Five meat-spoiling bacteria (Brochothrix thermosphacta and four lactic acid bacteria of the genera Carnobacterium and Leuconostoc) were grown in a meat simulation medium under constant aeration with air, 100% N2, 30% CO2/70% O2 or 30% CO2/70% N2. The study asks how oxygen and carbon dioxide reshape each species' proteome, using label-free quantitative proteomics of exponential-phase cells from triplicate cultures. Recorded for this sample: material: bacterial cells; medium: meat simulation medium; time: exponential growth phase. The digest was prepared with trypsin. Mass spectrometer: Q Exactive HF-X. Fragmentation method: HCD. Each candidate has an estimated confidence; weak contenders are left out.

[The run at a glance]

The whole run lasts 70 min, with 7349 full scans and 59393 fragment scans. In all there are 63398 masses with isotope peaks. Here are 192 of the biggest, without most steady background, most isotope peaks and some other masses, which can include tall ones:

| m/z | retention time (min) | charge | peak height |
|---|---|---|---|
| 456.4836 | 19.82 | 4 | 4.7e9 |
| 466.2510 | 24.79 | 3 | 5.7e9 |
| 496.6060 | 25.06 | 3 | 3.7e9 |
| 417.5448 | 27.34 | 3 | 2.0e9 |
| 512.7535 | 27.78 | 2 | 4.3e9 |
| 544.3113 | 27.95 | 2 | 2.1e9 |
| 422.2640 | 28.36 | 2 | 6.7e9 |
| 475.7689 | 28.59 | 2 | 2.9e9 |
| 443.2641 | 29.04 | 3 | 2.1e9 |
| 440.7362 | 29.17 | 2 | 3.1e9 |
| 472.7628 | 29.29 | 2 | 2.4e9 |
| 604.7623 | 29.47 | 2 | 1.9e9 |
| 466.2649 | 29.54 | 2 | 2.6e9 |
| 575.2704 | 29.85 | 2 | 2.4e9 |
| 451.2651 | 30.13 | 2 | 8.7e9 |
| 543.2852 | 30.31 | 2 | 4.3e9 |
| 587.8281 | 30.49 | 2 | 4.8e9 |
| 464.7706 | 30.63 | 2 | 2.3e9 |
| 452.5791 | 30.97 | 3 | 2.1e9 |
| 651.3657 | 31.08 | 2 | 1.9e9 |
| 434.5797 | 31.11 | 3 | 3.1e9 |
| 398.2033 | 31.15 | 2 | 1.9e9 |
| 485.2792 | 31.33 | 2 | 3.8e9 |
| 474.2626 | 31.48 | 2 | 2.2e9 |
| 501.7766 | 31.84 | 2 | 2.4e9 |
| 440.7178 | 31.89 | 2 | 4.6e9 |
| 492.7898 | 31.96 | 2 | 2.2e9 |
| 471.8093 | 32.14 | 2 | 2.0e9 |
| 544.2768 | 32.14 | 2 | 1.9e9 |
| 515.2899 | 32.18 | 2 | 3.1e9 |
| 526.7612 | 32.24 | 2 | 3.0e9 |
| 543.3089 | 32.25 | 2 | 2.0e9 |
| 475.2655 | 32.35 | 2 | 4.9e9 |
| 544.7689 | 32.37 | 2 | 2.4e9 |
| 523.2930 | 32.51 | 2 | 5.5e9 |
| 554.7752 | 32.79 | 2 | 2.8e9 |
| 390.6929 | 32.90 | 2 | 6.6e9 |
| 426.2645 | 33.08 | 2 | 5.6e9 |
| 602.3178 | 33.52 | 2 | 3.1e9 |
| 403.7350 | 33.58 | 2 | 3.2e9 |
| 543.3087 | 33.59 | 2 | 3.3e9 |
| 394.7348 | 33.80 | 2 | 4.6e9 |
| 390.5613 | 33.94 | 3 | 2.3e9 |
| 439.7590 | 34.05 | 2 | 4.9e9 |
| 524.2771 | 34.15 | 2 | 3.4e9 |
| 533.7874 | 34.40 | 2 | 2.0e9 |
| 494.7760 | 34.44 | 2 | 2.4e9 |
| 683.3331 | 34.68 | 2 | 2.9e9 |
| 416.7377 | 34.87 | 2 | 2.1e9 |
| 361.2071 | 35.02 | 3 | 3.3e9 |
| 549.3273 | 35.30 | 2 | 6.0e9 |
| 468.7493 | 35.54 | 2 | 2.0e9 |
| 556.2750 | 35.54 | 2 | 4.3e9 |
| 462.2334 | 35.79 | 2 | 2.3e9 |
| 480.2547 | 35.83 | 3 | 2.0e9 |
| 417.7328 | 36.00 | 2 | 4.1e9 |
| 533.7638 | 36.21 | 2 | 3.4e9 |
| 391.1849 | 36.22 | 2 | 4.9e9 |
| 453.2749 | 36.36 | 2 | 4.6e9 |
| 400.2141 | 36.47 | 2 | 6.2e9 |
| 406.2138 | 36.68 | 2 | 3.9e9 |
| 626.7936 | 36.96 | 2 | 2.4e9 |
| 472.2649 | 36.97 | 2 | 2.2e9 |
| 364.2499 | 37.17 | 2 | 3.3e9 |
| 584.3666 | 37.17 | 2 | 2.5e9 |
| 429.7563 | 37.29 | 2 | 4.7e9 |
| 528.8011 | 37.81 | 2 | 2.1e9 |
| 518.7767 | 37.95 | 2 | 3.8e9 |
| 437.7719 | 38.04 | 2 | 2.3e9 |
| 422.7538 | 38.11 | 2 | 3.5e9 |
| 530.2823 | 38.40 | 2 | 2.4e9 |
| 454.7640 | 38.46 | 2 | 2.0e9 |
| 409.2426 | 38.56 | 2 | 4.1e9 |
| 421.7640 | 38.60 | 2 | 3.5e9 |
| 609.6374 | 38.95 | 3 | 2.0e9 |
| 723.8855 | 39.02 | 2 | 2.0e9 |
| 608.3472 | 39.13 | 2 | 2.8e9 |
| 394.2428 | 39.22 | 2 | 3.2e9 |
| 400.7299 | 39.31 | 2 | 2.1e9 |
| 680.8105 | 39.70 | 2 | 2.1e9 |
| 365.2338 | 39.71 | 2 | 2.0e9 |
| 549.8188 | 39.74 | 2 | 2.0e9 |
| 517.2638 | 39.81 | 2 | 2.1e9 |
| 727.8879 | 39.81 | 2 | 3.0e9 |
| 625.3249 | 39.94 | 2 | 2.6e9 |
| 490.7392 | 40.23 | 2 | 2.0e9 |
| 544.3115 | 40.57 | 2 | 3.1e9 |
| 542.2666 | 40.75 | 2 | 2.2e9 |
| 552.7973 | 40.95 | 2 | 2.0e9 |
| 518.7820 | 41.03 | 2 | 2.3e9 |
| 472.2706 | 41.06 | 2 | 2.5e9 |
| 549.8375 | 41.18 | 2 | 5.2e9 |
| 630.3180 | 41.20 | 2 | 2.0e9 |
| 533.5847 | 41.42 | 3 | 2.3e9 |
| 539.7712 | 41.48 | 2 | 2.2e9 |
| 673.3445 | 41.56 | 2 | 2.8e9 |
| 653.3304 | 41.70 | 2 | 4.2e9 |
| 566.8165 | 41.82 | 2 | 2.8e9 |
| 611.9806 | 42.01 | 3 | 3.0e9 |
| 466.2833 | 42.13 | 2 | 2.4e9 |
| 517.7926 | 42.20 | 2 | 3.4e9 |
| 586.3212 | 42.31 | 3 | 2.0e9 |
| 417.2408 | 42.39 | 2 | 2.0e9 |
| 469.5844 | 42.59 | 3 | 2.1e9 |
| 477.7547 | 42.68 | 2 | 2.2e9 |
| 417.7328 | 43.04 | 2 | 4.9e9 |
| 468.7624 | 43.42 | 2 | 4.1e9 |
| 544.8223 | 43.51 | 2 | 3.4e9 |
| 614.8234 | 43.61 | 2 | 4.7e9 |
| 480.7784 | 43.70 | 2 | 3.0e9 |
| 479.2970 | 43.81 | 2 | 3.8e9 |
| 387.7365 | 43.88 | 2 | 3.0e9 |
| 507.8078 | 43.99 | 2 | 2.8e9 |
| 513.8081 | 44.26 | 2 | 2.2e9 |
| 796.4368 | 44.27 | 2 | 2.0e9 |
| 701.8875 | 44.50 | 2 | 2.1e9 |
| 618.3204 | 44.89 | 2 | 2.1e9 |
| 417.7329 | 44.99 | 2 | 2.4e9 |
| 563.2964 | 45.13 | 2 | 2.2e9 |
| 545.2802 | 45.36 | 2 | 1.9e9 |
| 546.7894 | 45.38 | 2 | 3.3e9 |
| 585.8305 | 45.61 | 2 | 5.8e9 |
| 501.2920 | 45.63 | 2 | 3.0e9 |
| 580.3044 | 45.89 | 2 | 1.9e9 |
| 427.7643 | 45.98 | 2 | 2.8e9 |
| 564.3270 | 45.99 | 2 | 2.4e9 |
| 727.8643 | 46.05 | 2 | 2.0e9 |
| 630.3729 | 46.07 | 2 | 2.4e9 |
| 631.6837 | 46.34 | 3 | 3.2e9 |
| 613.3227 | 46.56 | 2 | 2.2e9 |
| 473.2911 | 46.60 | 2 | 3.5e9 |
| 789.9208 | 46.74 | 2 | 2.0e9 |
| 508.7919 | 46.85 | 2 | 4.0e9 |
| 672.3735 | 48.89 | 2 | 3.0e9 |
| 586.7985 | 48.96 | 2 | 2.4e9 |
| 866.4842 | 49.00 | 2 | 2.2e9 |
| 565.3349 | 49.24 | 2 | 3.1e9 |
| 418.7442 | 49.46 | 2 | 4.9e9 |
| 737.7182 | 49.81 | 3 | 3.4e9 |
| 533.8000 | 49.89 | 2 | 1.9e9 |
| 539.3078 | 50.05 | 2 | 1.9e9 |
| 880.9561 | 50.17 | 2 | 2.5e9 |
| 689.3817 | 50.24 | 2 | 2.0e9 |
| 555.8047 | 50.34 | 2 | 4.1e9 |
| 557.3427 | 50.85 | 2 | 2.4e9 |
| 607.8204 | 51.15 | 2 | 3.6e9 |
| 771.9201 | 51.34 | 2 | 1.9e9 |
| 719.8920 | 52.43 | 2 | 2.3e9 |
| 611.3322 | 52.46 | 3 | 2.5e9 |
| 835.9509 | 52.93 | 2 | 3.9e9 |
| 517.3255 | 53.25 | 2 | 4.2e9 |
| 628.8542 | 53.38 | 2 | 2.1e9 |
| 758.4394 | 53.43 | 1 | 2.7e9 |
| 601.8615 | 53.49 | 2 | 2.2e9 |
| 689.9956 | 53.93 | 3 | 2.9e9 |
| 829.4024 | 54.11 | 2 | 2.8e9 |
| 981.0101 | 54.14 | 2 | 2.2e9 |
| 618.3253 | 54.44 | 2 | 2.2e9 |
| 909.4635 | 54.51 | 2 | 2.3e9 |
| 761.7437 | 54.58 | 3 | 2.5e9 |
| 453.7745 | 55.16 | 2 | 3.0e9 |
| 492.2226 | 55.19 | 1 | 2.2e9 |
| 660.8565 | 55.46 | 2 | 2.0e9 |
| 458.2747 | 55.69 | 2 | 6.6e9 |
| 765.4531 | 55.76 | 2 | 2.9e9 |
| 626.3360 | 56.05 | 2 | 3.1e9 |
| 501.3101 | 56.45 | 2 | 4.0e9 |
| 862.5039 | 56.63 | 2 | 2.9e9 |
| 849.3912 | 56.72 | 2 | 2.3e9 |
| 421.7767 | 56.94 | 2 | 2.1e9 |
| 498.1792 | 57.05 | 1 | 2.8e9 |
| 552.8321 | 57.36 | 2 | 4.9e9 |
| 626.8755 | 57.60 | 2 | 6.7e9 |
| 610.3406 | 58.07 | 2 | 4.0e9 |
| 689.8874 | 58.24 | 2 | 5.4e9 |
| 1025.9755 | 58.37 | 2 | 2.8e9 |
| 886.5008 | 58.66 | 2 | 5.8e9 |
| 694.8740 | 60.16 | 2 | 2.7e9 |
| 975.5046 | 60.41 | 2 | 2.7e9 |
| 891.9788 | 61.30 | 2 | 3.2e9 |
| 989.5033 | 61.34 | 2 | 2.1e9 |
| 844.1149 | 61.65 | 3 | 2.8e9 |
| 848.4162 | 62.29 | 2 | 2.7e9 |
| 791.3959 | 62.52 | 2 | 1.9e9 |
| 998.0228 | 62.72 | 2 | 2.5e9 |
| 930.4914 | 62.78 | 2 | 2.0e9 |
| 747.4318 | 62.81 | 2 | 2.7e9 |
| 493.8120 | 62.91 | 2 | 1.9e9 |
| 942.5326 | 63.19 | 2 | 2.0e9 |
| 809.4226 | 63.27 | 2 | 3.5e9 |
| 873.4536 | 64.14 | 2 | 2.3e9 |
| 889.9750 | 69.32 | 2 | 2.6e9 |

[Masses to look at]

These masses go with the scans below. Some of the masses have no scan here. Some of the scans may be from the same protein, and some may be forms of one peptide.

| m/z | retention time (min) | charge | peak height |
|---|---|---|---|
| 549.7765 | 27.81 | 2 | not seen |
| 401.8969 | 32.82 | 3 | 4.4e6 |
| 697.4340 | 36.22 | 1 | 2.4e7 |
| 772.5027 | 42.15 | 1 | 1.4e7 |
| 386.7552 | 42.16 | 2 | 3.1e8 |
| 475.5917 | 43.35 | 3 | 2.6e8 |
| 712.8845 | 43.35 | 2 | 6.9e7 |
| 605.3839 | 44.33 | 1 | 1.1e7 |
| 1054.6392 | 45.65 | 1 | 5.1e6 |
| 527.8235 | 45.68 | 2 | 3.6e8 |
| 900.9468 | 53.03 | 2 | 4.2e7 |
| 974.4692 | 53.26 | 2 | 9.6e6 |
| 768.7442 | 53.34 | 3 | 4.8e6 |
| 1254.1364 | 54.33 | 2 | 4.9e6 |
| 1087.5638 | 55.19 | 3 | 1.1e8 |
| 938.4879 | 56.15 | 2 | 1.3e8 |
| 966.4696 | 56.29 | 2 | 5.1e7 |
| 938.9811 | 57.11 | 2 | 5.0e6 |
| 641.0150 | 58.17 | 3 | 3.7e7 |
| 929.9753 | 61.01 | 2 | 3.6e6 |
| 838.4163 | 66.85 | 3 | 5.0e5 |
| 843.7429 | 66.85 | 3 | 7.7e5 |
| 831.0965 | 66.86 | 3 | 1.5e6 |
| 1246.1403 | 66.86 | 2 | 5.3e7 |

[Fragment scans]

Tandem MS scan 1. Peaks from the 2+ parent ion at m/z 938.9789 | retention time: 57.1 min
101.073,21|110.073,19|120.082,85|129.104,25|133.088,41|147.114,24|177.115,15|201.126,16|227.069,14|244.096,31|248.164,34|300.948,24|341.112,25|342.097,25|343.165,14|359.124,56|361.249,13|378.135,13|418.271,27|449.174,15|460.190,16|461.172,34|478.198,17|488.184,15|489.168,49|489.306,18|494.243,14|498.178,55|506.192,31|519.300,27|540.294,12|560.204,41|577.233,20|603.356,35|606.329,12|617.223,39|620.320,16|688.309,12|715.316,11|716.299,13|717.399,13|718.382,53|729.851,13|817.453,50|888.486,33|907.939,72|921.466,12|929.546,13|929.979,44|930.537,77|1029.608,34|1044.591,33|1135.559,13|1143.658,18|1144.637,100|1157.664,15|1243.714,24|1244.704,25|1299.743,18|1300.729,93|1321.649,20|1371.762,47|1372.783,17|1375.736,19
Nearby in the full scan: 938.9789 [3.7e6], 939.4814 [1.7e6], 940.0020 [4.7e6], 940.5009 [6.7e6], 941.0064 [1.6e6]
Best hit: QDDFAGVDVLVN(deam)NAGITK (confidence 95%)
From: 3-oxoacyl-[acyl-carrier protein] reductase (C122C_0885, A0ABM9V3Q7)
Fragment matches:
101.073,21 <a1>|110.073,19 <?>|120.082,85 <F immonium>|129.104,25 <y1-H2O>|133.088,41 <?>|147.114,24 <y1>|177.115,15 <?>|201.126,16 <?>|227.069,14 <b2-NH3>|244.096,31 <b2>|248.164,34 <y2>|300.948,24 <?>|341.112,25 <b3-H2O>|342.097,25 <b3-NH3>|343.165,14 <AGVD internal>|359.124,56 <b3>|361.249,13 <y3>|378.135,13 <DDF internal>|418.271,27 <y4>|449.174,15 <DDFA internal>|460.190,16 <?>|461.172,34 <?>|478.198,17 <a4>|488.184,15 <b4-H2O>|489.168,49 <b4-NH3>|489.306,18 <y5>|494.243,14 <?>|498.178,55 <?>|506.192,31 <b4>|519.300,27 <?>|540.294,12 <?>|560.204,41 <b5-NH3>|577.233,20 <b5>|603.356,35 <y6>|606.329,12 <?>|617.223,39 <b6-NH3>|620.320,16 <?>|688.309,12 <?>|715.316,11 <b7-H2O>|716.299,13 <b7-NH3>|717.399,13 <?>|718.382,53 <y7>|729.851,13 <?>|817.453,50 <y8>|888.486,33 <?>|907.939,72 <?>|921.466,12 <?>|929.546,13 <?>|929.979,44 <precursor-H2O^2+>|930.537,77 <y9>|1029.608,34 <y10>|1044.591,33 <?>|1135.559,13 <?>|1143.658,18 <?>|1144.637,100 <y11>|1157.664,15 <?>|1243.714,24 <y12>|1244.704,25 <?>|1299.743,18 <?>|1300.729,93 <y13>|1321.649,20 <?>|1371.762,47 <y14>|1372.783,17 <?>|1375.736,19 <?>

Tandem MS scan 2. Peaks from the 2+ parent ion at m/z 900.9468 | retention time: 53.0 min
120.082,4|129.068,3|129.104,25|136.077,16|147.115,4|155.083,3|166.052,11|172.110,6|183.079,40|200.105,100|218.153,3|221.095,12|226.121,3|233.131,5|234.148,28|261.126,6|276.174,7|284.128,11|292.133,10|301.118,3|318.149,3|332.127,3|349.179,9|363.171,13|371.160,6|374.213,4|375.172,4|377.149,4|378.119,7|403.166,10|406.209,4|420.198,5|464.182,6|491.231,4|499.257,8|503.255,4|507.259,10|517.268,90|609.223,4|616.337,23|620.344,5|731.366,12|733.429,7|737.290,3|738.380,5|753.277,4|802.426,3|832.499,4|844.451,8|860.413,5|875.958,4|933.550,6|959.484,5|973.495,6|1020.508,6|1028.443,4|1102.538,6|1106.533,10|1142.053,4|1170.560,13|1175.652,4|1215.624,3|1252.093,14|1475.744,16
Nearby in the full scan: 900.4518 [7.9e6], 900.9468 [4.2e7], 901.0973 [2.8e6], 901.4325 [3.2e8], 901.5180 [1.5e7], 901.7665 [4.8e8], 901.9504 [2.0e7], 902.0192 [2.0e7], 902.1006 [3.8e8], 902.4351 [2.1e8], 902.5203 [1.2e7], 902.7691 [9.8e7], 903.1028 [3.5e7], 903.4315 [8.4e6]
Best hit: MMDFTNQTVLITGSSR (confidence 90%)
From: 3-oxoacyl-[acyl-carrier protein] reductase (C122C_0885, A0ABM9V3Q7)
Fragment matches:
120.082,4 <F immonium>|129.068,3 <?>|129.104,25 <?>|136.077,16 <?>|147.115,4 <?>|155.083,3 <?>|166.052,11 <?>|172.110,6 <?>|183.079,40 <?>|200.105,100 <?>|218.153,3 <?>|221.095,12 <?>|226.121,3 <?>|233.131,5 <?>|234.148,28 <?>|261.126,6 <?>|276.174,7 <?>|284.128,11 <?>|292.133,10 <?>|301.118,3 <?>|318.149,3 <?>|332.127,3 <?>|349.179,9 <?>|363.171,13 <?>|371.160,6 <?>|374.213,4 <?>|375.172,4 <?>|377.149,4 <?>|378.119,7 <b3>|403.166,10 <?>|406.209,4 <y4>|420.198,5 <?>|464.182,6 <?>|491.231,4 <?>|499.257,8 <?>|503.255,4 <?>|507.259,10 <y5>|517.268,90 <?>|609.223,4 <?>|616.337,23 <?>|620.344,5 <y6>|731.366,12 <?>|733.429,7 <y7>|737.290,3 <?>|738.380,5 <?>|753.277,4 <?>|802.426,3 <?>|832.499,4 <y8>|844.451,8 <?>|860.413,5 <?>|875.958,4 <?>|933.550,6 <y9>|959.484,5 <?>|973.495,6 <?>|1020.508,6 <?>|1028.443,4 <?>|1102.538,6 <?>|1106.533,10 <?>|1142.053,4 <?>|1170.560,13 <?>|1175.652,4 <y11>|1215.624,3 <?>|1252.093,14 <?>|1475.744,16 <?>
Likely co-fragmented peptide: AQYGAGDSSDFKPYLEELDVPADSK/3 at m/z 901.43, with y1 147.115, b2 200.105, y2 234.148, y3 349.179, b3 363.171, b5 491.231, y5 517.268, y6 616.337, y7 731.366, y8 844.451, y9 973.495, y10 1102.538, y11 1215.624, y13 1475.744

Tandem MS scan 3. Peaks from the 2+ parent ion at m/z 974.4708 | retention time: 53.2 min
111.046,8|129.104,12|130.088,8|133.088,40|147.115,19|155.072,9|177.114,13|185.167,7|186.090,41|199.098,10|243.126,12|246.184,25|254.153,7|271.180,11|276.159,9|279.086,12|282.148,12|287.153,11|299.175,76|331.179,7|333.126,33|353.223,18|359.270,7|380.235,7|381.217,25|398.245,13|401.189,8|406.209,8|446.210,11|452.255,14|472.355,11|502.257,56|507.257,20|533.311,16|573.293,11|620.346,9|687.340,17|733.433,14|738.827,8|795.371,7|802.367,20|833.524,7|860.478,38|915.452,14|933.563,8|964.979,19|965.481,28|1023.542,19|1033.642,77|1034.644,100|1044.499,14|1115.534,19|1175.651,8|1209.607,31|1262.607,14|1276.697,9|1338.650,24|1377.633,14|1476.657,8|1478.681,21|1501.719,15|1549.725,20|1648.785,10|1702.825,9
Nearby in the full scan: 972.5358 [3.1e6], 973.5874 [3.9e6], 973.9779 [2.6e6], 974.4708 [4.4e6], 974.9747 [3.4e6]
Compared with scan 2, this peptide measures about 147.05 Da heavier. Recurring here: scan 2's y4, y5, y6, y7 and y11.
Best hit: MM(ox)MDFTNQTVLITGSSR (confidence 50%); or M(ox)MMDFTNQTVLITGSSR (confidence 35%)
Localization is not certain.
From: 3-oxoacyl-[acyl-carrier protein] reductase (C122C_0885, A0ABM9V3Q7)
Fragment matches (best match):
111.046,8 <?>|129.104,12 <?>|130.088,8 <?>|133.088,40 <?>|147.115,19 <?>|155.072,9 <?>|177.114,13 <?>|185.167,7 <?>|186.090,41 <?>|199.098,10 <?>|243.126,12 <?>|246.184,25 <?>|254.153,7 <?>|271.180,11 <?>|276.159,9 <?>|279.086,12 <b2>|282.148,12 <?>|287.153,11 <?>|299.175,76 <?>|331.179,7 <y3-H2O>|333.126,33 <?>|353.223,18 <?>|359.270,7 <?>|380.235,7 <?>|381.217,25 <?>|398.245,13 <?>|401.189,8 <?>|406.209,8 <y4>|446.210,11 <?>|452.255,14 <?>|472.355,11 <?>|502.257,56 <?>|507.257,20 <y5>|533.311,16 <?>|573.293,11 <?>|620.346,9 <y6>|687.340,17 <?>|733.433,14 <y7>|738.827,8 <?>|795.371,7 <?>|802.367,20 <?>|833.524,7 <?>|860.478,38 <?>|915.452,14 <?>|933.563,8 <?>|964.979,19 <?>|965.481,28 <?>|1023.542,19 <?>|1033.642,77 <?>|1034.644,100 <?>|1044.499,14 <?>|1115.534,19 <?>|1175.651,8 <y11>|1209.607,31 <?>|1262.607,14 <?>|1276.697,9 <y12>|1338.650,24 <?>|1377.633,14 <?>|1476.657,8 <?>|1478.681,21 <?>|1501.719,15 <?>|1549.725,20 <?>|1648.785,10 <?>|1702.825,9 <?>
Likely co-fragmented peptide: ANM(ox)LYEGEYPMVSALSR/2 at m/z 973.95, with b2 186.090, b3 333.126, b4 446.210, y5 533.311, y8 860.478, y9 1023.542, y11 1209.607, y12 1338.650, y13 1501.719

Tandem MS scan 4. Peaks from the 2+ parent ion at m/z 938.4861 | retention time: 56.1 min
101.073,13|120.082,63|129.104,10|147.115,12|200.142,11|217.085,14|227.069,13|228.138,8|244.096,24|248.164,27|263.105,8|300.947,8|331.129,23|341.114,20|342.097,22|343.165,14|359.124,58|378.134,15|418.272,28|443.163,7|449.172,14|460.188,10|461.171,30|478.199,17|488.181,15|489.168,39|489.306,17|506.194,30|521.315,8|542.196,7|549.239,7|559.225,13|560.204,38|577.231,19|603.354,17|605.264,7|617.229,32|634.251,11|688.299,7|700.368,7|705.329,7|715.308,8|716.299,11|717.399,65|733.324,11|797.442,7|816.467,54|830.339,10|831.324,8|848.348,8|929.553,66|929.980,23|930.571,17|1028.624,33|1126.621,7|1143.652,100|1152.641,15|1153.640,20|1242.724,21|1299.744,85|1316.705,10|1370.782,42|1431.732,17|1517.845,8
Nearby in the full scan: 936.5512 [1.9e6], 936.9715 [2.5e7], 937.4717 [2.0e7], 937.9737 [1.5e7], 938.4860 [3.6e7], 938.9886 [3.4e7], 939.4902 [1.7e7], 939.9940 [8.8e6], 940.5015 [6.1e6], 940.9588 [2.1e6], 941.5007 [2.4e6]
Relative to scan 1, this peptide measures about 0.99 Da lighter. Shared peaks include scan 1's b3, b4, b5, y1, y2, y4, y5 and y6. Shifted by that mass: scan 1's y7 to 717.399, y8 to 816.467, y9 to 929.553, y10 to 1028.624, y11 to 1143.652.
Best hit: QDDFAGVDVLVNNAGITK (confidence 99%)
From: 3-oxoacyl-[acyl-carrier protein] reductase (C122C_0885, A0ABM9V3Q7)
Fragment matches:
101.073,13 <a1>|120.082,63 <F immonium>|129.104,10 <y1-H2O>|147.115,12 <y1>|200.142,11 <?>|217.085,14 <?>|227.069,13 <b2-NH3>|228.138,8 <AGV internal>|244.096,24 <b2>|248.164,27 <y2>|263.105,8 <DF internal>|300.947,8 <?>|331.129,23 <a3>|341.114,20 <b3-H2O>|342.097,22 <b3-NH3>|343.165,14 <AGVD internal>|359.124,58 <b3>|378.134,15 <DDF internal>|418.272,28 <y4>|443.163,7 <?>|449.172,14 <DDFA internal>|460.188,10 <?>|461.171,30 <?>|478.199,17 <a4>|488.181,15 <b4-H2O>|489.168,39 <b4-NH3>|489.306,17 <y5>|506.194,30 <b4>|521.315,8 <?>|542.196,7 <?>|549.239,7 <a5>|559.225,13 <b5-H2O>|560.204,38 <b5-NH3>|577.231,19 <b5>|603.354,17 <y6>|605.264,7 <?>|617.229,32 <b6-NH3>|634.251,11 <b6>|688.299,7 <?>|700.368,7 <y7-NH3>|705.329,7 <a7>|715.308,8 <b7-H2O>|716.299,11 <b7-NH3>|717.399,65 <y7>|733.324,11 <b7>|797.442,7 <?>|816.467,54 <y8>|830.339,10 <b8-H2O>|831.324,8 <b8-NH3>|848.348,8 <b8>|929.553,66 <y9>|929.980,23 <precursor-NH3^2+>|930.571,17 <?>|1028.624,33 <y10>|1126.621,7 <y11-NH3>|1143.652,100 <y11>|1152.641,15 <?>|1153.640,20 <?>|1242.724,21 <y12>|1299.744,85 <y13>|1316.705,10 <?>|1370.782,42 <y14>|1431.732,17 <?>|1517.845,8 <y15>

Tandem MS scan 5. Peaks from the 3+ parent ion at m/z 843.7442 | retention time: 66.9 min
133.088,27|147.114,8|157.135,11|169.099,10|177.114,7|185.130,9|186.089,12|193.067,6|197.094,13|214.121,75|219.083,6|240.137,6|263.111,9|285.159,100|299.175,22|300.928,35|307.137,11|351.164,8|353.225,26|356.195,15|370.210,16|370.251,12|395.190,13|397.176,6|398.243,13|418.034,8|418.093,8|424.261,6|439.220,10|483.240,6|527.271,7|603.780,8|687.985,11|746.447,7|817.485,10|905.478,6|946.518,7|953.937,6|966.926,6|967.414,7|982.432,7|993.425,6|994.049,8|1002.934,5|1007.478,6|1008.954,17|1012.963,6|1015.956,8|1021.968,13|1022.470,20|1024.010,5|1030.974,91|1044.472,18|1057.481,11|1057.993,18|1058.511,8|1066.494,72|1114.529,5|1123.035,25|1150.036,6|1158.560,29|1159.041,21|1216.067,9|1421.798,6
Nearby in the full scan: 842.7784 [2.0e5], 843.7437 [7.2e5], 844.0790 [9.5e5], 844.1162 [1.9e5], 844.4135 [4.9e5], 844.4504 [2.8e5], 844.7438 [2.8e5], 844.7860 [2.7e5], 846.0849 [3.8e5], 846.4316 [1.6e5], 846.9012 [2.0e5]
Best hit: VNAIAPGMIVSDMTSVLSEETQAK and a calcium ion in place of two protons (+37.947 Da), position not fixed by the fragments (confidence 40%)
From: 3-oxoacyl-[acyl-carrier protein] reductase (C122C_0885, A0ABM9V3Q7), if the peptide is right
Fragment matches:
133.088,27 <?>|147.114,8 <y1>|157.135,11 <AI-CO internal>|169.099,10 <AP internal>|177.114,7 <?>|185.130,9 <AI internal>|186.089,12 <NA internal>|193.067,6 <?>|197.094,13 <b2-NH3>|214.121,75 <b2>|219.083,6 <?>|240.137,6 <?>|263.111,9 <?>|285.159,100 <b3>|299.175,22 <NAI internal>|300.928,35 <?>|307.137,11 <?>|351.164,8 <?>|353.225,26 <AIAP internal>|356.195,15 <?>|370.210,16 <NAIA internal>|370.251,12 <a4>|395.190,13 <?>|397.176,6 <?>|398.243,13 <b4>|418.034,8 <?>|418.093,8 <?>|424.261,6 <?>|439.220,10 <?>|483.240,6 <?>|527.271,7 <?>|603.780,8 <?>|687.985,11 <?>|746.447,7 <?>|817.485,10 <?>|905.478,6 <?>|946.518,7 <?>|953.937,6 <y17^2+>|966.926,6 <?>|967.414,7 <?>|982.432,7 <?>|993.425,6 <?>|994.049,8 <?>|1002.934,5 <?>|1007.478,6 <?>|1008.954,17 <?>|1012.963,6 <?>|1015.956,8 <?>|1021.968,13 <y19-H2O^2+>|1022.470,20 <y19-NH3^2+>|1024.010,5 <?>|1030.974,91 <y19^2+>|1044.472,18 <?>|1057.481,11 <y20-H2O^2+>|1057.993,18 <?>|1058.511,8 <?>|1066.494,72 <y20^2+>|1114.529,5 <y21-NH3^2+>|1123.035,25 <y21^2+>|1150.036,6 <y22-NH3^2+>|1158.560,29 <y22^2+>|1159.041,21 <?>|1216.067,9 <?>|1421.798,6 <?>

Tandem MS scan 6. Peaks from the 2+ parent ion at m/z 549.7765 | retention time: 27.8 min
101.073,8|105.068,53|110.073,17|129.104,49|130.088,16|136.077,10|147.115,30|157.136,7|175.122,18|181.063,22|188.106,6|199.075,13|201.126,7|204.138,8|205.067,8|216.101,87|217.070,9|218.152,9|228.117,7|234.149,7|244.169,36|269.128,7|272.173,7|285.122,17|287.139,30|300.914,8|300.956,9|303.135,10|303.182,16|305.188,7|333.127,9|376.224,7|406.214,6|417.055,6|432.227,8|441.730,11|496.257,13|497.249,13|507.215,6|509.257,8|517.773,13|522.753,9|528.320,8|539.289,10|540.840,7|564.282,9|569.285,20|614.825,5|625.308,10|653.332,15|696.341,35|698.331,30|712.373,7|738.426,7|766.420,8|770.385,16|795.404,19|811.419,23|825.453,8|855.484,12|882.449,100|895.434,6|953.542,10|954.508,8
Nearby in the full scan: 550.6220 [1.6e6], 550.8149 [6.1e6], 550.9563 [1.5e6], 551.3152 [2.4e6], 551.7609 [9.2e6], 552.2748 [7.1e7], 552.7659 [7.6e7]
Best hit: M(ox)GQINYAASK (confidence 90%)
From: 3-oxoacyl-[acyl-carrier protein] reductase (C122C_0885, A0ABM9V3Q7)
Fragment matches:
101.073,8 <Q immonium>|105.068,53 <?>|110.073,17 <?>|129.104,49 <y1-H2O>|130.088,16 <y1-NH3>|136.077,10 <Y immonium>|147.115,30 <y1>|157.136,7 <?>|175.122,18 <?>|181.063,22 <?>|188.106,6 <?>|199.075,13 <?>|201.126,7 <?>|204.138,8 <?>|205.067,8 <b2>|216.101,87 <?>|217.070,9 <?>|218.152,9 <?>|228.117,7 <?>|234.149,7 <y2>|244.169,36 <?>|269.128,7 <b3-CH4SO>|272.173,7 <?>|285.122,17 <?>|287.139,30 <?>|300.914,8 <?>|300.956,9 <?>|303.135,10 <?>|303.182,16 <?>|305.188,7 <y3>|333.127,9 <b3>|376.224,7 <y4>|406.214,6 <?>|417.055,6 <?>|432.227,8 <?>|441.730,11 <?>|496.257,13 <b5-CH4SO>|497.249,13 <?>|507.215,6 <?>|509.257,8 <?>|517.773,13 <precursor-CH4SO^2+>|522.753,9 <?>|528.320,8 <?>|539.289,10 <y5>|540.840,7 <?>|564.282,9 <?>|569.285,20 <?>|614.825,5 <?>|625.308,10 <?>|653.332,15 <y6>|696.341,35 <?>|698.331,30 <?>|712.373,7 <?>|738.426,7 <?>|766.420,8 <y7>|770.385,16 <?>|795.404,19 <?>|811.419,23 <?>|825.453,8 <?>|855.484,12 <?>|882.449,100 <?>|895.434,6 <?>|953.542,10 <?>|954.508,8 <?>

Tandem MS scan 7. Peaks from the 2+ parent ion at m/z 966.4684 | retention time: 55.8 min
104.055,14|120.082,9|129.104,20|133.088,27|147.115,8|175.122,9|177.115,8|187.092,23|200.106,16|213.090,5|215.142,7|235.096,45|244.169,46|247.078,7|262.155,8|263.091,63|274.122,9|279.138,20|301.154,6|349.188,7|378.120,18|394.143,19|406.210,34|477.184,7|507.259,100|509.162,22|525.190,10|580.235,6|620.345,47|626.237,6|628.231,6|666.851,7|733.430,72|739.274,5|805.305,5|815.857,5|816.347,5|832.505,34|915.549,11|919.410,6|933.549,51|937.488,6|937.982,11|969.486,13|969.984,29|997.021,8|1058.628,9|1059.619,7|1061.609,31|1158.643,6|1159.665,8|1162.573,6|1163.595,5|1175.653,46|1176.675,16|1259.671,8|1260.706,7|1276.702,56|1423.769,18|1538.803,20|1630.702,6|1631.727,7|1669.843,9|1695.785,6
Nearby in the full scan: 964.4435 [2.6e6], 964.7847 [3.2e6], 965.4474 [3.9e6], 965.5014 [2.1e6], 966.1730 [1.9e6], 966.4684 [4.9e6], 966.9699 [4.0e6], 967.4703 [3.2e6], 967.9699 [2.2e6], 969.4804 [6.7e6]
Relative to scan 2, this peptide measures about 131.04 Da heavier. Shared peaks include that scan's y4, y5, y6, y7, y8, y9 and y11. Moved by the same mass: that scan's b3 to 509.162 (b4 here).
Best hit: MMMDFTNQTVLITGSSR (confidence 99%)
From: 3-oxoacyl-[acyl-carrier protein] reductase (C122C_0885, A0ABM9V3Q7)
Fragment matches:
104.055,14 <M immonium>|120.082,9 <F immonium>|129.104,20 <?>|133.088,27 <?>|147.115,8 <?>|175.122,9 <y1>|177.115,8 <?>|187.092,23 <?>|200.106,16 <?>|213.090,5 <?>|215.142,7 <IT internal>|235.096,45 <a2>|244.169,46 <?>|247.078,7 <MD internal>|262.155,8 <y2>|263.091,63 <b2>|274.122,9 <?>|279.138,20 <?>|301.154,6 <?>|349.188,7 <y3>|378.120,18 <MMD internal>|394.143,19 <?>|406.210,34 <y4>|477.184,7 <?>|507.259,100 <y5>|509.162,22 <b4>|525.190,10 <MMDF internal>|580.235,6 <?>|620.345,47 <y6>|626.237,6 <?>|628.231,6 <?>|666.851,7 <?>|733.430,72 <y7>|739.274,5 <b6-H2O>|805.305,5 <?>|815.857,5 <?>|816.347,5 <?>|832.505,34 <y8>|915.549,11 <?>|919.410,6 <?>|933.549,51 <y9>|937.488,6 <?>|937.982,11 <?>|969.486,13 <?>|969.984,29 <?>|997.021,8 <?>|1058.628,9 <?>|1059.619,7 <?>|1061.609,31 <y10>|1158.643,6 <?>|1159.665,8 <?>|1162.573,6 <?>|1163.595,5 <?>|1175.653,46 <y11>|1176.675,16 <?>|1259.671,8 <y12-NH3>|1260.706,7 <?>|1276.702,56 <y12>|1423.769,18 <y13>|1538.803,20 <y14>|1630.702,6 <?>|1631.727,7 <?>|1669.843,9 <y15>|1695.785,6 <?>

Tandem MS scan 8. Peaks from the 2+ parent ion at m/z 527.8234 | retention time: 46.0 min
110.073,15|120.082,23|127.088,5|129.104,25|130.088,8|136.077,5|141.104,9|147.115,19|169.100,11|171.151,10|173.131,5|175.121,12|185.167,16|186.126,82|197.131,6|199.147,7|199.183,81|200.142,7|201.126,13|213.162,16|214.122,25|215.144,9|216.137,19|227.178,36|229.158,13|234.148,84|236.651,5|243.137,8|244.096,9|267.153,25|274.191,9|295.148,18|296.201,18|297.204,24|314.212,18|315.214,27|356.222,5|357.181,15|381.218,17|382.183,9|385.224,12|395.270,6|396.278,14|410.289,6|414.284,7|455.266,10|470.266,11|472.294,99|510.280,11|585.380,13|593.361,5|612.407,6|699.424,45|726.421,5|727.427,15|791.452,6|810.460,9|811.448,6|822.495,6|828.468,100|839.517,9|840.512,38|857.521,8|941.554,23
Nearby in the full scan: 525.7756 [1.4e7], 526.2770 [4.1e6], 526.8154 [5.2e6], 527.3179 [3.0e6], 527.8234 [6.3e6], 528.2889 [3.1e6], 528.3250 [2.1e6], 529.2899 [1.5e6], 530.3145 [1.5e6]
Best hit: ILENIPLSR (confidence 99%)
From: 3-oxoacyl-[acyl-carrier protein] reductase (C122C_0885, A0ABM9V3Q7)
Fragment matches:
110.073,15 <?>|120.082,23 <?>|127.088,5 <?>|129.104,25 <?>|130.088,8 <?>|136.077,5 <?>|141.104,9 <?>|147.115,19 <?>|169.100,11 <?>|171.151,10 <?>|173.131,5 <?>|175.121,12 <y1>|185.167,16 <?>|186.126,82 <?>|197.131,6 <?>|199.147,7 <?>|199.183,81 <a2>|200.142,7 <?>|201.126,13 <?>|213.162,16 <?>|214.122,25 <?>|215.144,9 <?>|216.137,19 <?>|227.178,36 <b2>|229.158,13 <?>|234.148,84 <?>|236.651,5 <y4^2+>|243.137,8 <?>|244.096,9 <?>|267.153,25 <?>|274.191,9 <?>|295.148,18 <?>|296.201,18 <?>|297.204,24 <?>|314.212,18 <?>|315.214,27 <?>|356.222,5 <b3>|357.181,15 <LEN internal>|381.218,17 <?>|382.183,9 <?>|385.224,12 <?>|395.270,6 <?>|396.278,14 <?>|410.289,6 <?>|414.284,7 <?>|455.266,10 <y4-NH3>|470.266,11 <b4>|472.294,99 <y4>|510.280,11 <?>|585.380,13 <y5>|593.361,5 <?>|612.407,6 <?>|699.424,45 <y6>|726.421,5 <?>|727.427,15 <?>|791.452,6 <?>|810.460,9 <y7-H2O>|811.448,6 <y7-NH3>|822.495,6 <?>|828.468,100 <y7>|839.517,9 <?>|840.512,38 <?>|857.521,8 <?>|941.554,23 <y8>

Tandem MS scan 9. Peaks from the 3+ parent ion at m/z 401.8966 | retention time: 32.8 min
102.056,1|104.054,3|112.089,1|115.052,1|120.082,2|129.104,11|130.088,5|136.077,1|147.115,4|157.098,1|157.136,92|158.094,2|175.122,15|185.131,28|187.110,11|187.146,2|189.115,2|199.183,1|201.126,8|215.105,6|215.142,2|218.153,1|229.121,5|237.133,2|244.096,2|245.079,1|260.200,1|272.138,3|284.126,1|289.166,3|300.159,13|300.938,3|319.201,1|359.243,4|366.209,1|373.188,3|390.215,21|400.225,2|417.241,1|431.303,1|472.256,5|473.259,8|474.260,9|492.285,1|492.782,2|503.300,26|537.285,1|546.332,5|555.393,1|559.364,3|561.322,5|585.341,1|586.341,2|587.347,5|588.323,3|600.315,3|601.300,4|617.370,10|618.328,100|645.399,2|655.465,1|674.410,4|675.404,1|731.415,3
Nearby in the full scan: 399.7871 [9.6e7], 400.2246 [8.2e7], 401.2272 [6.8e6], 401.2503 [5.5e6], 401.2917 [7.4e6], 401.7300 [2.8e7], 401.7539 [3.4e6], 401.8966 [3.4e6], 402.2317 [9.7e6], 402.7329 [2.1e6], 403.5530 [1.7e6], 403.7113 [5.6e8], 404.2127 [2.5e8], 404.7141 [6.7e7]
Best hit: unknown

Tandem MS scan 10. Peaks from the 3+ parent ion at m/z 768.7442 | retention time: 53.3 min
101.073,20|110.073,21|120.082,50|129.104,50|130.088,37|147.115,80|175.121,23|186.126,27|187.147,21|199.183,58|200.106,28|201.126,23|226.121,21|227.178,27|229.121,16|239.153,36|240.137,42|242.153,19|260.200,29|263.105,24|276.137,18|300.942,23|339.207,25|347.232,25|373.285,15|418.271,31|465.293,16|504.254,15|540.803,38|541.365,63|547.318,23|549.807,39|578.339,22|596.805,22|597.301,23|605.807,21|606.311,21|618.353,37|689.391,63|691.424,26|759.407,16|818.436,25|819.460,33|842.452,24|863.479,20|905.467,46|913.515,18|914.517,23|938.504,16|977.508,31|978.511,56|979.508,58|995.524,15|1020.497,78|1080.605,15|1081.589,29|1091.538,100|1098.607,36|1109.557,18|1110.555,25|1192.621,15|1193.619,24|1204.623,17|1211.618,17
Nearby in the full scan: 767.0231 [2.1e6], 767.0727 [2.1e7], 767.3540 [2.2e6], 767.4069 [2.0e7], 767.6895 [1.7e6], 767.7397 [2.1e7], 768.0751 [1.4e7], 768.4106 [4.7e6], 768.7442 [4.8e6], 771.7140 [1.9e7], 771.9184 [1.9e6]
Best hit: QKPQILQFDIADSEAAEASLK as its M+2 isotope (confidence 99%)
From: 3-oxoacyl-[acyl-carrier protein] reductase (C122C_0885, A0ABM9V3Q7)
Fragment matches:
101.073,20 <a1>|110.073,21 <?>|120.082,50 <F immonium>|129.104,50 <y1-H2O>|130.088,37 <y1-NH3>|147.115,80 <y1>|175.121,23 <?>|186.126,27 <?>|187.147,21 <?>|199.183,58 <IL-CO internal>|200.106,28 <?>|201.126,23 <y4-NH3^2+>|226.121,21 <PQ internal>|227.178,27 <IL internal>|229.121,16 <DI internal>|239.153,36 <b2-H2O>|240.137,42 <b2-NH3>|242.153,19 <QI internal>|260.200,29 <y2>|263.105,24 <FD internal>|276.137,18 <QF internal>|300.942,23 <?>|339.207,25 <PQI internal>|347.232,25 <y3>|373.285,15 <?>|418.271,31 <y4>|465.293,16 <?>|504.254,15 <LQFD internal>|540.803,38 <b9-H2O^2+>|541.365,63 <?>|547.318,23 <y5>|549.807,39 <b9^2+>|578.339,22 <b5-NH3>|596.805,22 <?>|597.301,23 <?>|605.807,21 <?>|606.311,21 <?>|618.353,37 <y6>|689.391,63 <y7>|691.424,26 <b6-NH3>|759.407,16 <?>|818.436,25 <y8>|819.460,33 <?>|842.452,24 <?>|863.479,20 <?>|905.467,46 <y9>|913.515,18 <?>|914.517,23 <?>|938.504,16 <?>|977.508,31 <?>|978.511,56 <?>|979.508,58 <?>|995.524,15 <?>|1020.497,78 <y10>|1080.605,15 <b9-H2O>|1081.589,29 <b9-NH3>|1091.538,100 <y11>|1098.607,36 <b9>|1109.557,18 <?>|1110.555,25 <?>|1192.621,15 <?>|1193.619,24 <?>|1204.623,17 <y12>|1211.618,17 <?>

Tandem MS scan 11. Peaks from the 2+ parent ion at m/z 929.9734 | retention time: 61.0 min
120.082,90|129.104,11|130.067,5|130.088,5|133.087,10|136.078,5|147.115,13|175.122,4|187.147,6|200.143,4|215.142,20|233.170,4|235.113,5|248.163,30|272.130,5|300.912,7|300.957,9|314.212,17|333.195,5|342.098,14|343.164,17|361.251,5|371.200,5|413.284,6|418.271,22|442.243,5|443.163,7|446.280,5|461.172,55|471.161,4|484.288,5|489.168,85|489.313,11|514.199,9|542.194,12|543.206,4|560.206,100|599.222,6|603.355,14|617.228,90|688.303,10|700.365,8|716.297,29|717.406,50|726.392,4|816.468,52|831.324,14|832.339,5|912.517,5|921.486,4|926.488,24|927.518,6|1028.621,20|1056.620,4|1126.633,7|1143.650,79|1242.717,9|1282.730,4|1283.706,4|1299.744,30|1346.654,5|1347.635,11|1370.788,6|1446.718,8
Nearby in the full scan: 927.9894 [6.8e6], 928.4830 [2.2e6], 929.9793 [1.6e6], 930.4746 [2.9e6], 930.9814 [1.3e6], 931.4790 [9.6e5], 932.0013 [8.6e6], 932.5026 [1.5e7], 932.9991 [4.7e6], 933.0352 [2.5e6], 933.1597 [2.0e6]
Against scan 4, this peptide measures about 17.03 Da lighter. Shared peaks include scan 4's y5, y6, y8, y10, y11, y12, y13 and y14. Moved by the same mass: that scan's b3 to 342.098, b4 to 489.168, b5 to 560.206, b6 to 617.228, b7 to 716.297.
Best hit: (pyro)-QDDFAGVDVLVNNAGITK (confidence 99%)
From: 3-oxoacyl-[acyl-carrier protein] reductase (C122C_0885, A0ABM9V3Q7)
Fragment matches:
120.082,90 <F immonium>|129.104,11 <y1-H2O>|130.067,5 <?>|130.088,5 <y1-NH3>|133.087,10 <?>|136.078,5 <?>|147.115,13 <y1>|175.122,4 <?>|187.147,6 <IT-CO internal>|200.143,4 <?>|215.142,20 <IT internal>|233.170,4 <?>|235.113,5 <?>|248.163,30 <y2>|272.130,5 <GVD internal>|300.912,7 <?>|300.957,9 <?>|314.212,17 <?>|333.195,5 <?>|342.098,14 <b3>|343.164,17 <AGVD internal>|361.251,5 <y3>|371.200,5 <GVDV internal>|413.284,6 <?>|418.271,22 <y4>|442.243,5 <?>|443.163,7 <?>|446.280,5 <?>|461.172,55 <a4>|471.161,4 <b4-H2O>|484.288,5 <?>|489.168,85 <b4>|489.313,11 <y5>|514.199,9 <?>|542.194,12 <b5-H2O>|543.206,4 <?>|560.206,100 <b5>|599.222,6 <b6-H2O>|603.355,14 <y6>|617.228,90 <b6>|688.303,10 <a7>|700.365,8 <y7-NH3>|716.297,29 <b7>|717.406,50 <?>|726.392,4 <?>|816.468,52 <y8>|831.324,14 <b8>|832.339,5 <?>|912.517,5 <?>|921.486,4 <?>|926.488,24 <?>|927.518,6 <?>|1028.621,20 <y10>|1056.620,4 <?>|1126.633,7 <y11-NH3>|1143.650,79 <y11>|1242.717,9 <y12>|1282.730,4 <?>|1283.706,4 <?>|1299.744,30 <y13>|1346.654,5 <?>|1347.635,11 <?>|1370.788,6 <y14>|1446.718,8 <?>

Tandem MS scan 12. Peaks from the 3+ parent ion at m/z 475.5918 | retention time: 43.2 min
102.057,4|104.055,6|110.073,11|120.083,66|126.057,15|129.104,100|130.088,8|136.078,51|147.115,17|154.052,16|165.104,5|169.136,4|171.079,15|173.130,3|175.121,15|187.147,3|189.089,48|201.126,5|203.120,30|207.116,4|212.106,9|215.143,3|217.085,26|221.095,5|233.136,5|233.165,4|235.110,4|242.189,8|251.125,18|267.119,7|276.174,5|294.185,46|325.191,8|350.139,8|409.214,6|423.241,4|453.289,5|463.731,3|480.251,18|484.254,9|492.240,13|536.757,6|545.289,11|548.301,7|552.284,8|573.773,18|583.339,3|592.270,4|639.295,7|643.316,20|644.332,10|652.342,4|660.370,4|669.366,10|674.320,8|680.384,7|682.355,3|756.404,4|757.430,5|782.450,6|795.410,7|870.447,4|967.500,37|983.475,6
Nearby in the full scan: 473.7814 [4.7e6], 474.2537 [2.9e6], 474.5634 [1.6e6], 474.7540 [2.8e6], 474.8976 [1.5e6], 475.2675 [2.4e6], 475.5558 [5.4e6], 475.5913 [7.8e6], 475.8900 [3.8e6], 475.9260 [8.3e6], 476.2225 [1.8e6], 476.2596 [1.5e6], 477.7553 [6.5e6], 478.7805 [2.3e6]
Best hit: SEIKPNIYADFK (confidence 99%)
From: 3-oxoacyl-[acyl-carrier protein] reductase (C122C_0885, A0ABM9V3Q7)
Fragment matches:
102.057,4 <E immonium>|104.055,6 <?>|110.073,11 <?>|120.083,66 <F immonium>|126.057,15 <?>|129.104,100 <y1-H2O>|130.088,8 <y1-NH3>|136.078,51 <Y immonium>|147.115,17 <y1>|154.052,16 <?>|165.104,5 <?>|169.136,4 <?>|171.079,15 <?>|173.130,3 <?>|175.121,15 <?>|187.147,3 <?>|189.089,48 <a2>|201.126,5 <?>|203.120,30 <?>|207.116,4 <YA-CO internal>|212.106,9 <PN internal>|215.143,3 <?>|217.085,26 <b2>|221.095,5 <?>|233.136,5 <?>|233.165,4 <?>|235.110,4 <YA internal>|242.189,8 <IK internal>|251.125,18 <?>|267.119,7 <?>|276.174,5 <y2-H2O>|294.185,46 <y2>|325.191,8 <PNI internal>|350.139,8 <YAD internal>|409.214,6 <y3>|423.241,4 <?>|453.289,5 <IKPN internal>|463.731,3 <?>|480.251,18 <y4>|484.254,9 <y8^2+>|492.240,13 <?>|536.757,6 <?>|545.289,11 <?>|548.301,7 <y9^2+>|552.284,8 <?>|573.773,18 <?>|583.339,3 <?>|592.270,4 <?>|639.295,7 <?>|643.316,20 <y5>|644.332,10 <?>|652.342,4 <b6-NH3>|660.370,4 <?>|669.366,10 <b6>|674.320,8 <PNIYAD internal>|680.384,7 <?>|682.355,3 <?>|756.404,4 <y6>|757.430,5 <?>|782.450,6 <b7>|795.410,7 <?>|870.447,4 <y7>|967.500,37 <y8>|983.475,6 <?>
Likely co-fragmented peptide: FMYGMDKETFR/3 at m/z 475.56, with y1 175.121, y3 423.241, y4 552.284, y5 680.384, y6 795.410, y8 983.475

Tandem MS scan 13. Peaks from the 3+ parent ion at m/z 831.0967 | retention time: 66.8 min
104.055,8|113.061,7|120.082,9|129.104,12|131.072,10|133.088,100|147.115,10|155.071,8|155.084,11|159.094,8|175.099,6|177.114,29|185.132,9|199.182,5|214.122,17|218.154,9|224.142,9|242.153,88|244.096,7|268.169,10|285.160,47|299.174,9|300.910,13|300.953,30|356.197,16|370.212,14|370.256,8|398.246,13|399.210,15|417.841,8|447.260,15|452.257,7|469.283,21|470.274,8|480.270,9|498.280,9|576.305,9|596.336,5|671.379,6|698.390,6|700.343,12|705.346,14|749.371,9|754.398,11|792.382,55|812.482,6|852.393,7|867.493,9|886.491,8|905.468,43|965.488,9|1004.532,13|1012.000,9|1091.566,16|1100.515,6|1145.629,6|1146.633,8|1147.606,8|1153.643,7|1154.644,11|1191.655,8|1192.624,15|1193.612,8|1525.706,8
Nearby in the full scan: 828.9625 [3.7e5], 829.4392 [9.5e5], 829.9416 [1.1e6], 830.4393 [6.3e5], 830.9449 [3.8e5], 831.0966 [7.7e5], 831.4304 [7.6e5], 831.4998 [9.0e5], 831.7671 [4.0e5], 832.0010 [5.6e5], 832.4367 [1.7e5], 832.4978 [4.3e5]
Best hit: VNAIAPGMIVSDMTSVLSEETQAK (confidence 99%)
From: 3-oxoacyl-[acyl-carrier protein] reductase (C122C_0885, A0ABM9V3Q7)
Fragment matches:
104.055,8 <M immonium>|113.061,7 <?>|120.082,9 <?>|129.104,12 <y1-H2O>|131.072,10 <?>|133.088,100 <?>|147.115,10 <y1>|155.071,8 <?>|155.084,11 <?>|159.094,8 <?>|175.099,6 <?>|177.114,29 <?>|185.132,9 <?>|199.182,5 <?>|214.122,17 <b2>|218.154,9 <y2>|224.142,9 <?>|242.153,88 <?>|244.096,7 <?>|268.169,10 <?>|285.160,47 <b3>|299.174,9 <NAI internal>|300.910,13 <?>|300.953,30 <?>|356.197,16 <?>|370.212,14 <NAIA internal>|370.256,8 <?>|398.246,13 <b4>|399.210,15 <PGMI internal>|417.841,8 <?>|447.260,15 <y4>|452.257,7 <b5-NH3>|469.283,21 <b5>|470.274,8 <?>|480.270,9 <?>|498.280,9 <PGMIV internal>|576.305,9 <y5>|596.336,5 <?>|671.379,6 <?>|698.390,6 <?>|700.343,12 <?>|705.346,14 <y6>|749.371,9 <?>|754.398,11 <b8>|792.382,55 <y7>|812.482,6 <?>|852.393,7 <?>|867.493,9 <b9>|886.491,8 <?>|905.468,43 <y8>|965.488,9 <?>|1004.532,13 <y9>|1012.000,9 <y19^2+>|1091.566,16 <y10>|1100.515,6 <?>|1145.629,6 <?>|1146.633,8 <?>|1147.606,8 <?>|1153.643,7 <?>|1154.644,11 <?>|1191.655,8 <?>|1192.624,15 <y11>|1193.612,8 <?>|1525.706,8 <y14>

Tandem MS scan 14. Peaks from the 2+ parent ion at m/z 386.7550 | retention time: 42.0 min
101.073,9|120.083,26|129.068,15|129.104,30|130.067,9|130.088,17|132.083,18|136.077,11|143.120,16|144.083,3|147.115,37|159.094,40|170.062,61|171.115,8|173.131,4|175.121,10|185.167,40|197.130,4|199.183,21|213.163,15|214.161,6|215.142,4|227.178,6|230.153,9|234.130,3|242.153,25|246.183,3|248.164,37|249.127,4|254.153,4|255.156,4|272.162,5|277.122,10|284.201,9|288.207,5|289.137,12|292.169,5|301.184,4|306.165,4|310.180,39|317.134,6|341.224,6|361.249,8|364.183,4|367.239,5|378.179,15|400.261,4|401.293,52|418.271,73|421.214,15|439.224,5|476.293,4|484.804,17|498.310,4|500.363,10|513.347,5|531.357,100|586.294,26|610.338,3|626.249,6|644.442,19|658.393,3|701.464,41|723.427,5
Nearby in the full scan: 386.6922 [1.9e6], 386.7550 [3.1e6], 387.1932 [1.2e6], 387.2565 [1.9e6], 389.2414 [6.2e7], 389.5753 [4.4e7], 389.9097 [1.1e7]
Best hit: AGIIGLTK (confidence 99%)
From: 3-oxoacyl-[acyl-carrier protein] reductase (C122C_0885, A0ABM9V3Q7)
Fragment matches:
101.073,9 <a2>|120.083,26 <?>|129.068,15 <b2>|129.104,30 <y1-H2O>|130.067,9 <?>|130.088,17 <y1-NH3>|132.083,18 <?>|136.077,11 <?>|143.120,16 <?>|144.083,3 <?>|147.115,37 <y1>|159.094,40 <?>|170.062,61 <?>|171.115,8 <?>|173.131,4 <?>|175.121,10 <?>|185.167,40 <?>|197.130,4 <?>|199.183,21 <?>|213.163,15 <?>|214.161,6 <?>|215.142,4 <?>|227.178,6 <?>|230.153,9 <y2-H2O>|234.130,3 <?>|242.153,25 <b3>|246.183,3 <?>|248.164,37 <y2>|249.127,4 <?>|254.153,4 <GLT-H2O internal>|255.156,4 <?>|272.162,5 <GLT internal>|277.122,10 <?>|284.201,9 <GII internal>|288.207,5 <?>|289.137,12 <?>|292.169,5 <?>|301.184,4 <?>|306.165,4 <?>|310.180,39 <?>|317.134,6 <?>|341.224,6 <GIIG internal>|361.249,8 <y3>|364.183,4 <?>|367.239,5 <?>|378.179,15 <?>|400.261,4 <y4-H2O>|401.293,52 <?>|418.271,73 <y4>|421.214,15 <?>|439.224,5 <?>|476.293,4 <?>|484.804,17 <?>|498.310,4 <?>|500.363,10 <?>|513.347,5 <y5-H2O>|531.357,100 <y5>|586.294,26 <?>|610.338,3 <?>|626.249,6 <?>|644.442,19 <y6>|658.393,3 <?>|701.464,41 <y7>|723.427,5 <?>

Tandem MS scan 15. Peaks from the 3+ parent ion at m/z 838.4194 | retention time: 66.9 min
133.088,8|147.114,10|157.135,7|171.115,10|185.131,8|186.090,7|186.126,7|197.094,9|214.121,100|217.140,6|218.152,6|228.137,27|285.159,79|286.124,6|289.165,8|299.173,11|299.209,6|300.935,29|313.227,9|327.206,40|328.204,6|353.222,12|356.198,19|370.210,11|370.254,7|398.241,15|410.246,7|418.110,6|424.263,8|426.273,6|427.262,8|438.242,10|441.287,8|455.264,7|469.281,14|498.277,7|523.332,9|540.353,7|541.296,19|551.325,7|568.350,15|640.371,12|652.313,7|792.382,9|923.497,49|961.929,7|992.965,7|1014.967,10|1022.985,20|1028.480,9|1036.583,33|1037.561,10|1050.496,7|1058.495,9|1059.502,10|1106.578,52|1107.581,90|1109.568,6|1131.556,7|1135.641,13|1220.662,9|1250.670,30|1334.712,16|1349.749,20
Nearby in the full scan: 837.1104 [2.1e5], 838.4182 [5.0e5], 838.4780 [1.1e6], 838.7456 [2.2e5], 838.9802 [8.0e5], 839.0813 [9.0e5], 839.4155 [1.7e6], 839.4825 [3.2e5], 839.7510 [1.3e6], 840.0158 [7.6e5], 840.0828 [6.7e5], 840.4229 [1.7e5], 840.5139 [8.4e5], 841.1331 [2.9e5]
Best hit: VNAIAPGMIVSDMTSVLSEETQAK with a sodium ion in place of a proton (+21.982 Da) (unlocalised) (confidence 40%)
From: 3-oxoacyl-[acyl-carrier protein] reductase (C122C_0885, A0ABM9V3Q7), if the peptide is right
Fragment matches:
133.088,8 <?>|147.114,10 <y1>|157.135,7 <?>|171.115,10 <?>|185.131,8 <?>|186.090,7 <?>|186.126,7 <a2>|197.094,9 <b2-NH3>|214.121,100 <b2>|217.140,6 <?>|218.152,6 <y2>|228.137,27 <?>|285.159,79 <b3>|286.124,6 <PGM internal>|289.165,8 <?>|299.173,11 <NAI internal>|299.209,6 <?>|300.935,29 <?>|313.227,9 <?>|327.206,40 <?>|328.204,6 <?>|353.222,12 <AIAP internal>|356.198,19 <?>|370.210,11 <NAIA internal>|370.254,7 <?>|398.241,15 <b4>|410.246,7 <?>|418.110,6 <?>|424.263,8 <?>|426.273,6 <?>|427.262,8 <?>|438.242,10 <?>|441.287,8 <a5>|455.264,7 <?>|469.281,14 <b5>|498.277,7 <PGMIV internal>|523.332,9 <?>|540.353,7 <?>|541.296,19 <?>|551.325,7 <?>|568.350,15 <?>|640.371,12 <?>|652.313,7 <?>|792.382,9 <y7>|923.497,49 <?>|961.929,7 <?>|992.965,7 <?>|1014.967,10 <?>|1022.985,20 <y19^2+>|1028.480,9 <?>|1036.583,33 <?>|1037.561,10 <?>|1050.496,7 <?>|1058.495,9 <y20^2+>|1059.502,10 <?>|1106.578,52 <?>|1107.581,90 <?>|1109.568,6 <?>|1131.556,7 <?>|1135.641,13 <?>|1220.662,9 <?>|1250.670,30 <?>|1334.712,16 <?>|1349.749,20 <?>

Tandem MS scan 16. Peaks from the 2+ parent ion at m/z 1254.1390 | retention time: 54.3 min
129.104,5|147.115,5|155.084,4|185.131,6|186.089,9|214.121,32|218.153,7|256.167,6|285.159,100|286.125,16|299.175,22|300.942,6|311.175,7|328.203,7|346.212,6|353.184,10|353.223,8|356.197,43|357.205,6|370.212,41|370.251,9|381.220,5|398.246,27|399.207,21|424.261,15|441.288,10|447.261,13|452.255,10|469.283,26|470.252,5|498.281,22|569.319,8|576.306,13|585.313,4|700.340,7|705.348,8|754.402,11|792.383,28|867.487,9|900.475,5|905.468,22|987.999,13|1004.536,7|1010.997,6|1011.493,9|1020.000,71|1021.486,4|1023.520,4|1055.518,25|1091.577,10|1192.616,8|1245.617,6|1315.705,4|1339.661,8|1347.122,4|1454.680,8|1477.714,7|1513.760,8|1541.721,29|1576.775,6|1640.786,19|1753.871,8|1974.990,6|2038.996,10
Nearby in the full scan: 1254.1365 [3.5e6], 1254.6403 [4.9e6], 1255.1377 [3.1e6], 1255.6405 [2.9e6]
Relative to scan 13, the neutral mass is about 16.00 Da heavier. The peaks in common include that scan's y4, y5, y6, y7, y8, y9, y10 and y11. Moved by the same mass, divided by the ion's charge: that scan's y14 to 1541.721, y19^2+ to 1020.000.
Best hit: VNAIAPGMIVSDM(ox)TSVLSEETQAK (confidence 99%)
From: 3-oxoacyl-[acyl-carrier protein] reductase (C122C_0885, A0ABM9V3Q7)
Fragment matches:
129.104,5 <y1-H2O>|147.115,5 <y1>|155.084,4 <PG internal>|185.131,6 <AI internal>|186.089,9 <NA internal>|214.121,32 <b2>|218.153,7 <y2>|256.167,6 <AIA internal>|285.159,100 <b3>|286.125,16 <PGM internal>|299.175,22 <NAI internal>|300.942,6 <?>|311.175,7 <?>|328.203,7 <y3-H2O>|346.212,6 <y3>|353.184,10 <?>|353.223,8 <AIAP internal>|356.197,43 <?>|357.205,6 <?>|370.212,41 <NAIA internal>|370.251,9 <a4>|381.220,5 <b4-NH3>|398.246,27 <b4>|399.207,21 <?>|424.261,15 <?>|441.288,10 <a5>|447.261,13 <y4>|452.255,10 <b5-NH3>|469.283,26 <b5>|470.252,5 <?>|498.281,22 <PGMIV internal>|569.319,8 <?>|576.306,13 <y5>|585.313,4 <PGMIVS internal>|700.340,7 <?>|705.348,8 <y6>|754.402,11 <b8>|792.383,28 <y7>|867.487,9 <b9>|900.475,5 <?>|905.468,22 <y8>|987.999,13 <y19-CH4SO^2+>|1004.536,7 <y9>|1010.997,6 <y19-H2O^2+>|1011.493,9 <y19-NH3^2+>|1020.000,71 <y19^2+>|1021.486,4 <?>|1023.520,4 <y20-CH4SO^2+>|1055.518,25 <y20^2+>|1091.577,10 <y10>|1192.616,8 <y11>|1245.617,6 <precursor-NH3^2+>|1315.705,4 <?>|1339.661,8 <y12>|1347.122,4 <?>|1454.680,8 <y13>|1477.714,7 <y14-CH4SO>|1513.760,8 <?>|1541.721,29 <y14>|1576.775,6 <?>|1640.786,19 <y15>|1753.871,8 <y16>|1974.990,6 <y19-CH4SO>|2038.996,10 <y19>

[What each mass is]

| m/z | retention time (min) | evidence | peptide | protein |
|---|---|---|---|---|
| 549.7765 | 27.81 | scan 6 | M(ox)GQINYAASK | 3-oxoacyl-[acyl-carrier protein] reductase (A0ABM9V3Q7) |
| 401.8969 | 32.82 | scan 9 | not assigned | - |
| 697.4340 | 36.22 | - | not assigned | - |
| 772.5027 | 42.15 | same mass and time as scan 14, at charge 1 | AGIIGLTK | 3-oxoacyl-[acyl-carrier protein] reductase (A0ABM9V3Q7) |
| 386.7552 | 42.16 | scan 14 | AGIIGLTK | 3-oxoacyl-[acyl-carrier protein] reductase (A0ABM9V3Q7) |
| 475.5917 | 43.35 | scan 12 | SEIKPNIYADFK | 3-oxoacyl-[acyl-carrier protein] reductase (A0ABM9V3Q7) |
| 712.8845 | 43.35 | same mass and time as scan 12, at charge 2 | SEIKPNIYADFK | 3-oxoacyl-[acyl-carrier protein] reductase (A0ABM9V3Q7) |
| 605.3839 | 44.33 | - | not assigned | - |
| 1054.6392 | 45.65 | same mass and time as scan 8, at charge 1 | ILENIPLSR | 3-oxoacyl-[acyl-carrier protein] reductase (A0ABM9V3Q7) |
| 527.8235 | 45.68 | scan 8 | ILENIPLSR | 3-oxoacyl-[acyl-carrier protein] reductase (A0ABM9V3Q7) |
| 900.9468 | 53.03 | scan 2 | MMDFTNQTVLITGSSR | 3-oxoacyl-[acyl-carrier protein] reductase (A0ABM9V3Q7) |
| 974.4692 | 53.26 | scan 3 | MM(ox)MDFTNQTVLITGSSR (site uncertain) | 3-oxoacyl-[acyl-carrier protein] reductase (A0ABM9V3Q7) |
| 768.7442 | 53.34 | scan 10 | QKPQILQFDIADSEAAEASLK as its M+2 isotope | 3-oxoacyl-[acyl-carrier protein] reductase (A0ABM9V3Q7) |
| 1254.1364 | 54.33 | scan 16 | VNAIAPGMIVSDM(ox)TSVLSEETQAK | 3-oxoacyl-[acyl-carrier protein] reductase (A0ABM9V3Q7) |
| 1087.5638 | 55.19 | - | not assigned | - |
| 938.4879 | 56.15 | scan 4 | QDDFAGVDVLVNNAGITK | 3-oxoacyl-[acyl-carrier protein] reductase (A0ABM9V3Q7) |
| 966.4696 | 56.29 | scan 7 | MMMDFTNQTVLITGSSR | 3-oxoacyl-[acyl-carrier protein] reductase (A0ABM9V3Q7) |
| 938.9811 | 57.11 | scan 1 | QDDFAGVDVLVN(deam)NAGITK | 3-oxoacyl-[acyl-carrier protein] reductase (A0ABM9V3Q7) |
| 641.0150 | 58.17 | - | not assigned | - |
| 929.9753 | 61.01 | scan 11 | (pyro)-QDDFAGVDVLVNNAGITK | 3-oxoacyl-[acyl-carrier protein] reductase (A0ABM9V3Q7) |
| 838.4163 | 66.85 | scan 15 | VNAIAPGMIVSDMTSVLSEETQAK + a sodium ion in place of a proton (+21.982 Da) (site open) (only a guess) | 3-oxoacyl-[acyl-carrier protein] reductase (A0ABM9V3Q7), if the peptide is right |
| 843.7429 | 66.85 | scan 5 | VNAIAPGMIVSDMTSVLSEETQAK with a calcium ion in place of two protons (+37.947 Da); the site is not settled (only a guess) | 3-oxoacyl-[acyl-carrier protein] reductase (A0ABM9V3Q7), if the peptide is right |
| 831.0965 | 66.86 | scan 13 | VNAIAPGMIVSDMTSVLSEETQAK | 3-oxoacyl-[acyl-carrier protein] reductase (A0ABM9V3Q7) |
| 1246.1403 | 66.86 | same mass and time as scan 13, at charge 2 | VNAIAPGMIVSDMTSVLSEETQAK | 3-oxoacyl-[acyl-carrier protein] reductase (A0ABM9V3Q7) |

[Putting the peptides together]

- Scans 1, 2, 3, 4, 6, 7, 8, 10, 11, 12, 13, 14 and 16: 9 peptides of 3-oxoacyl-[acyl-carrier protein] reductase (C122C_0885, A0ABM9V3Q7). These scans cover residues 1-17, 40-72, 77-94, 149-166 and 179-211 of its 244 residues. Scans 5 and 15 may belong here too.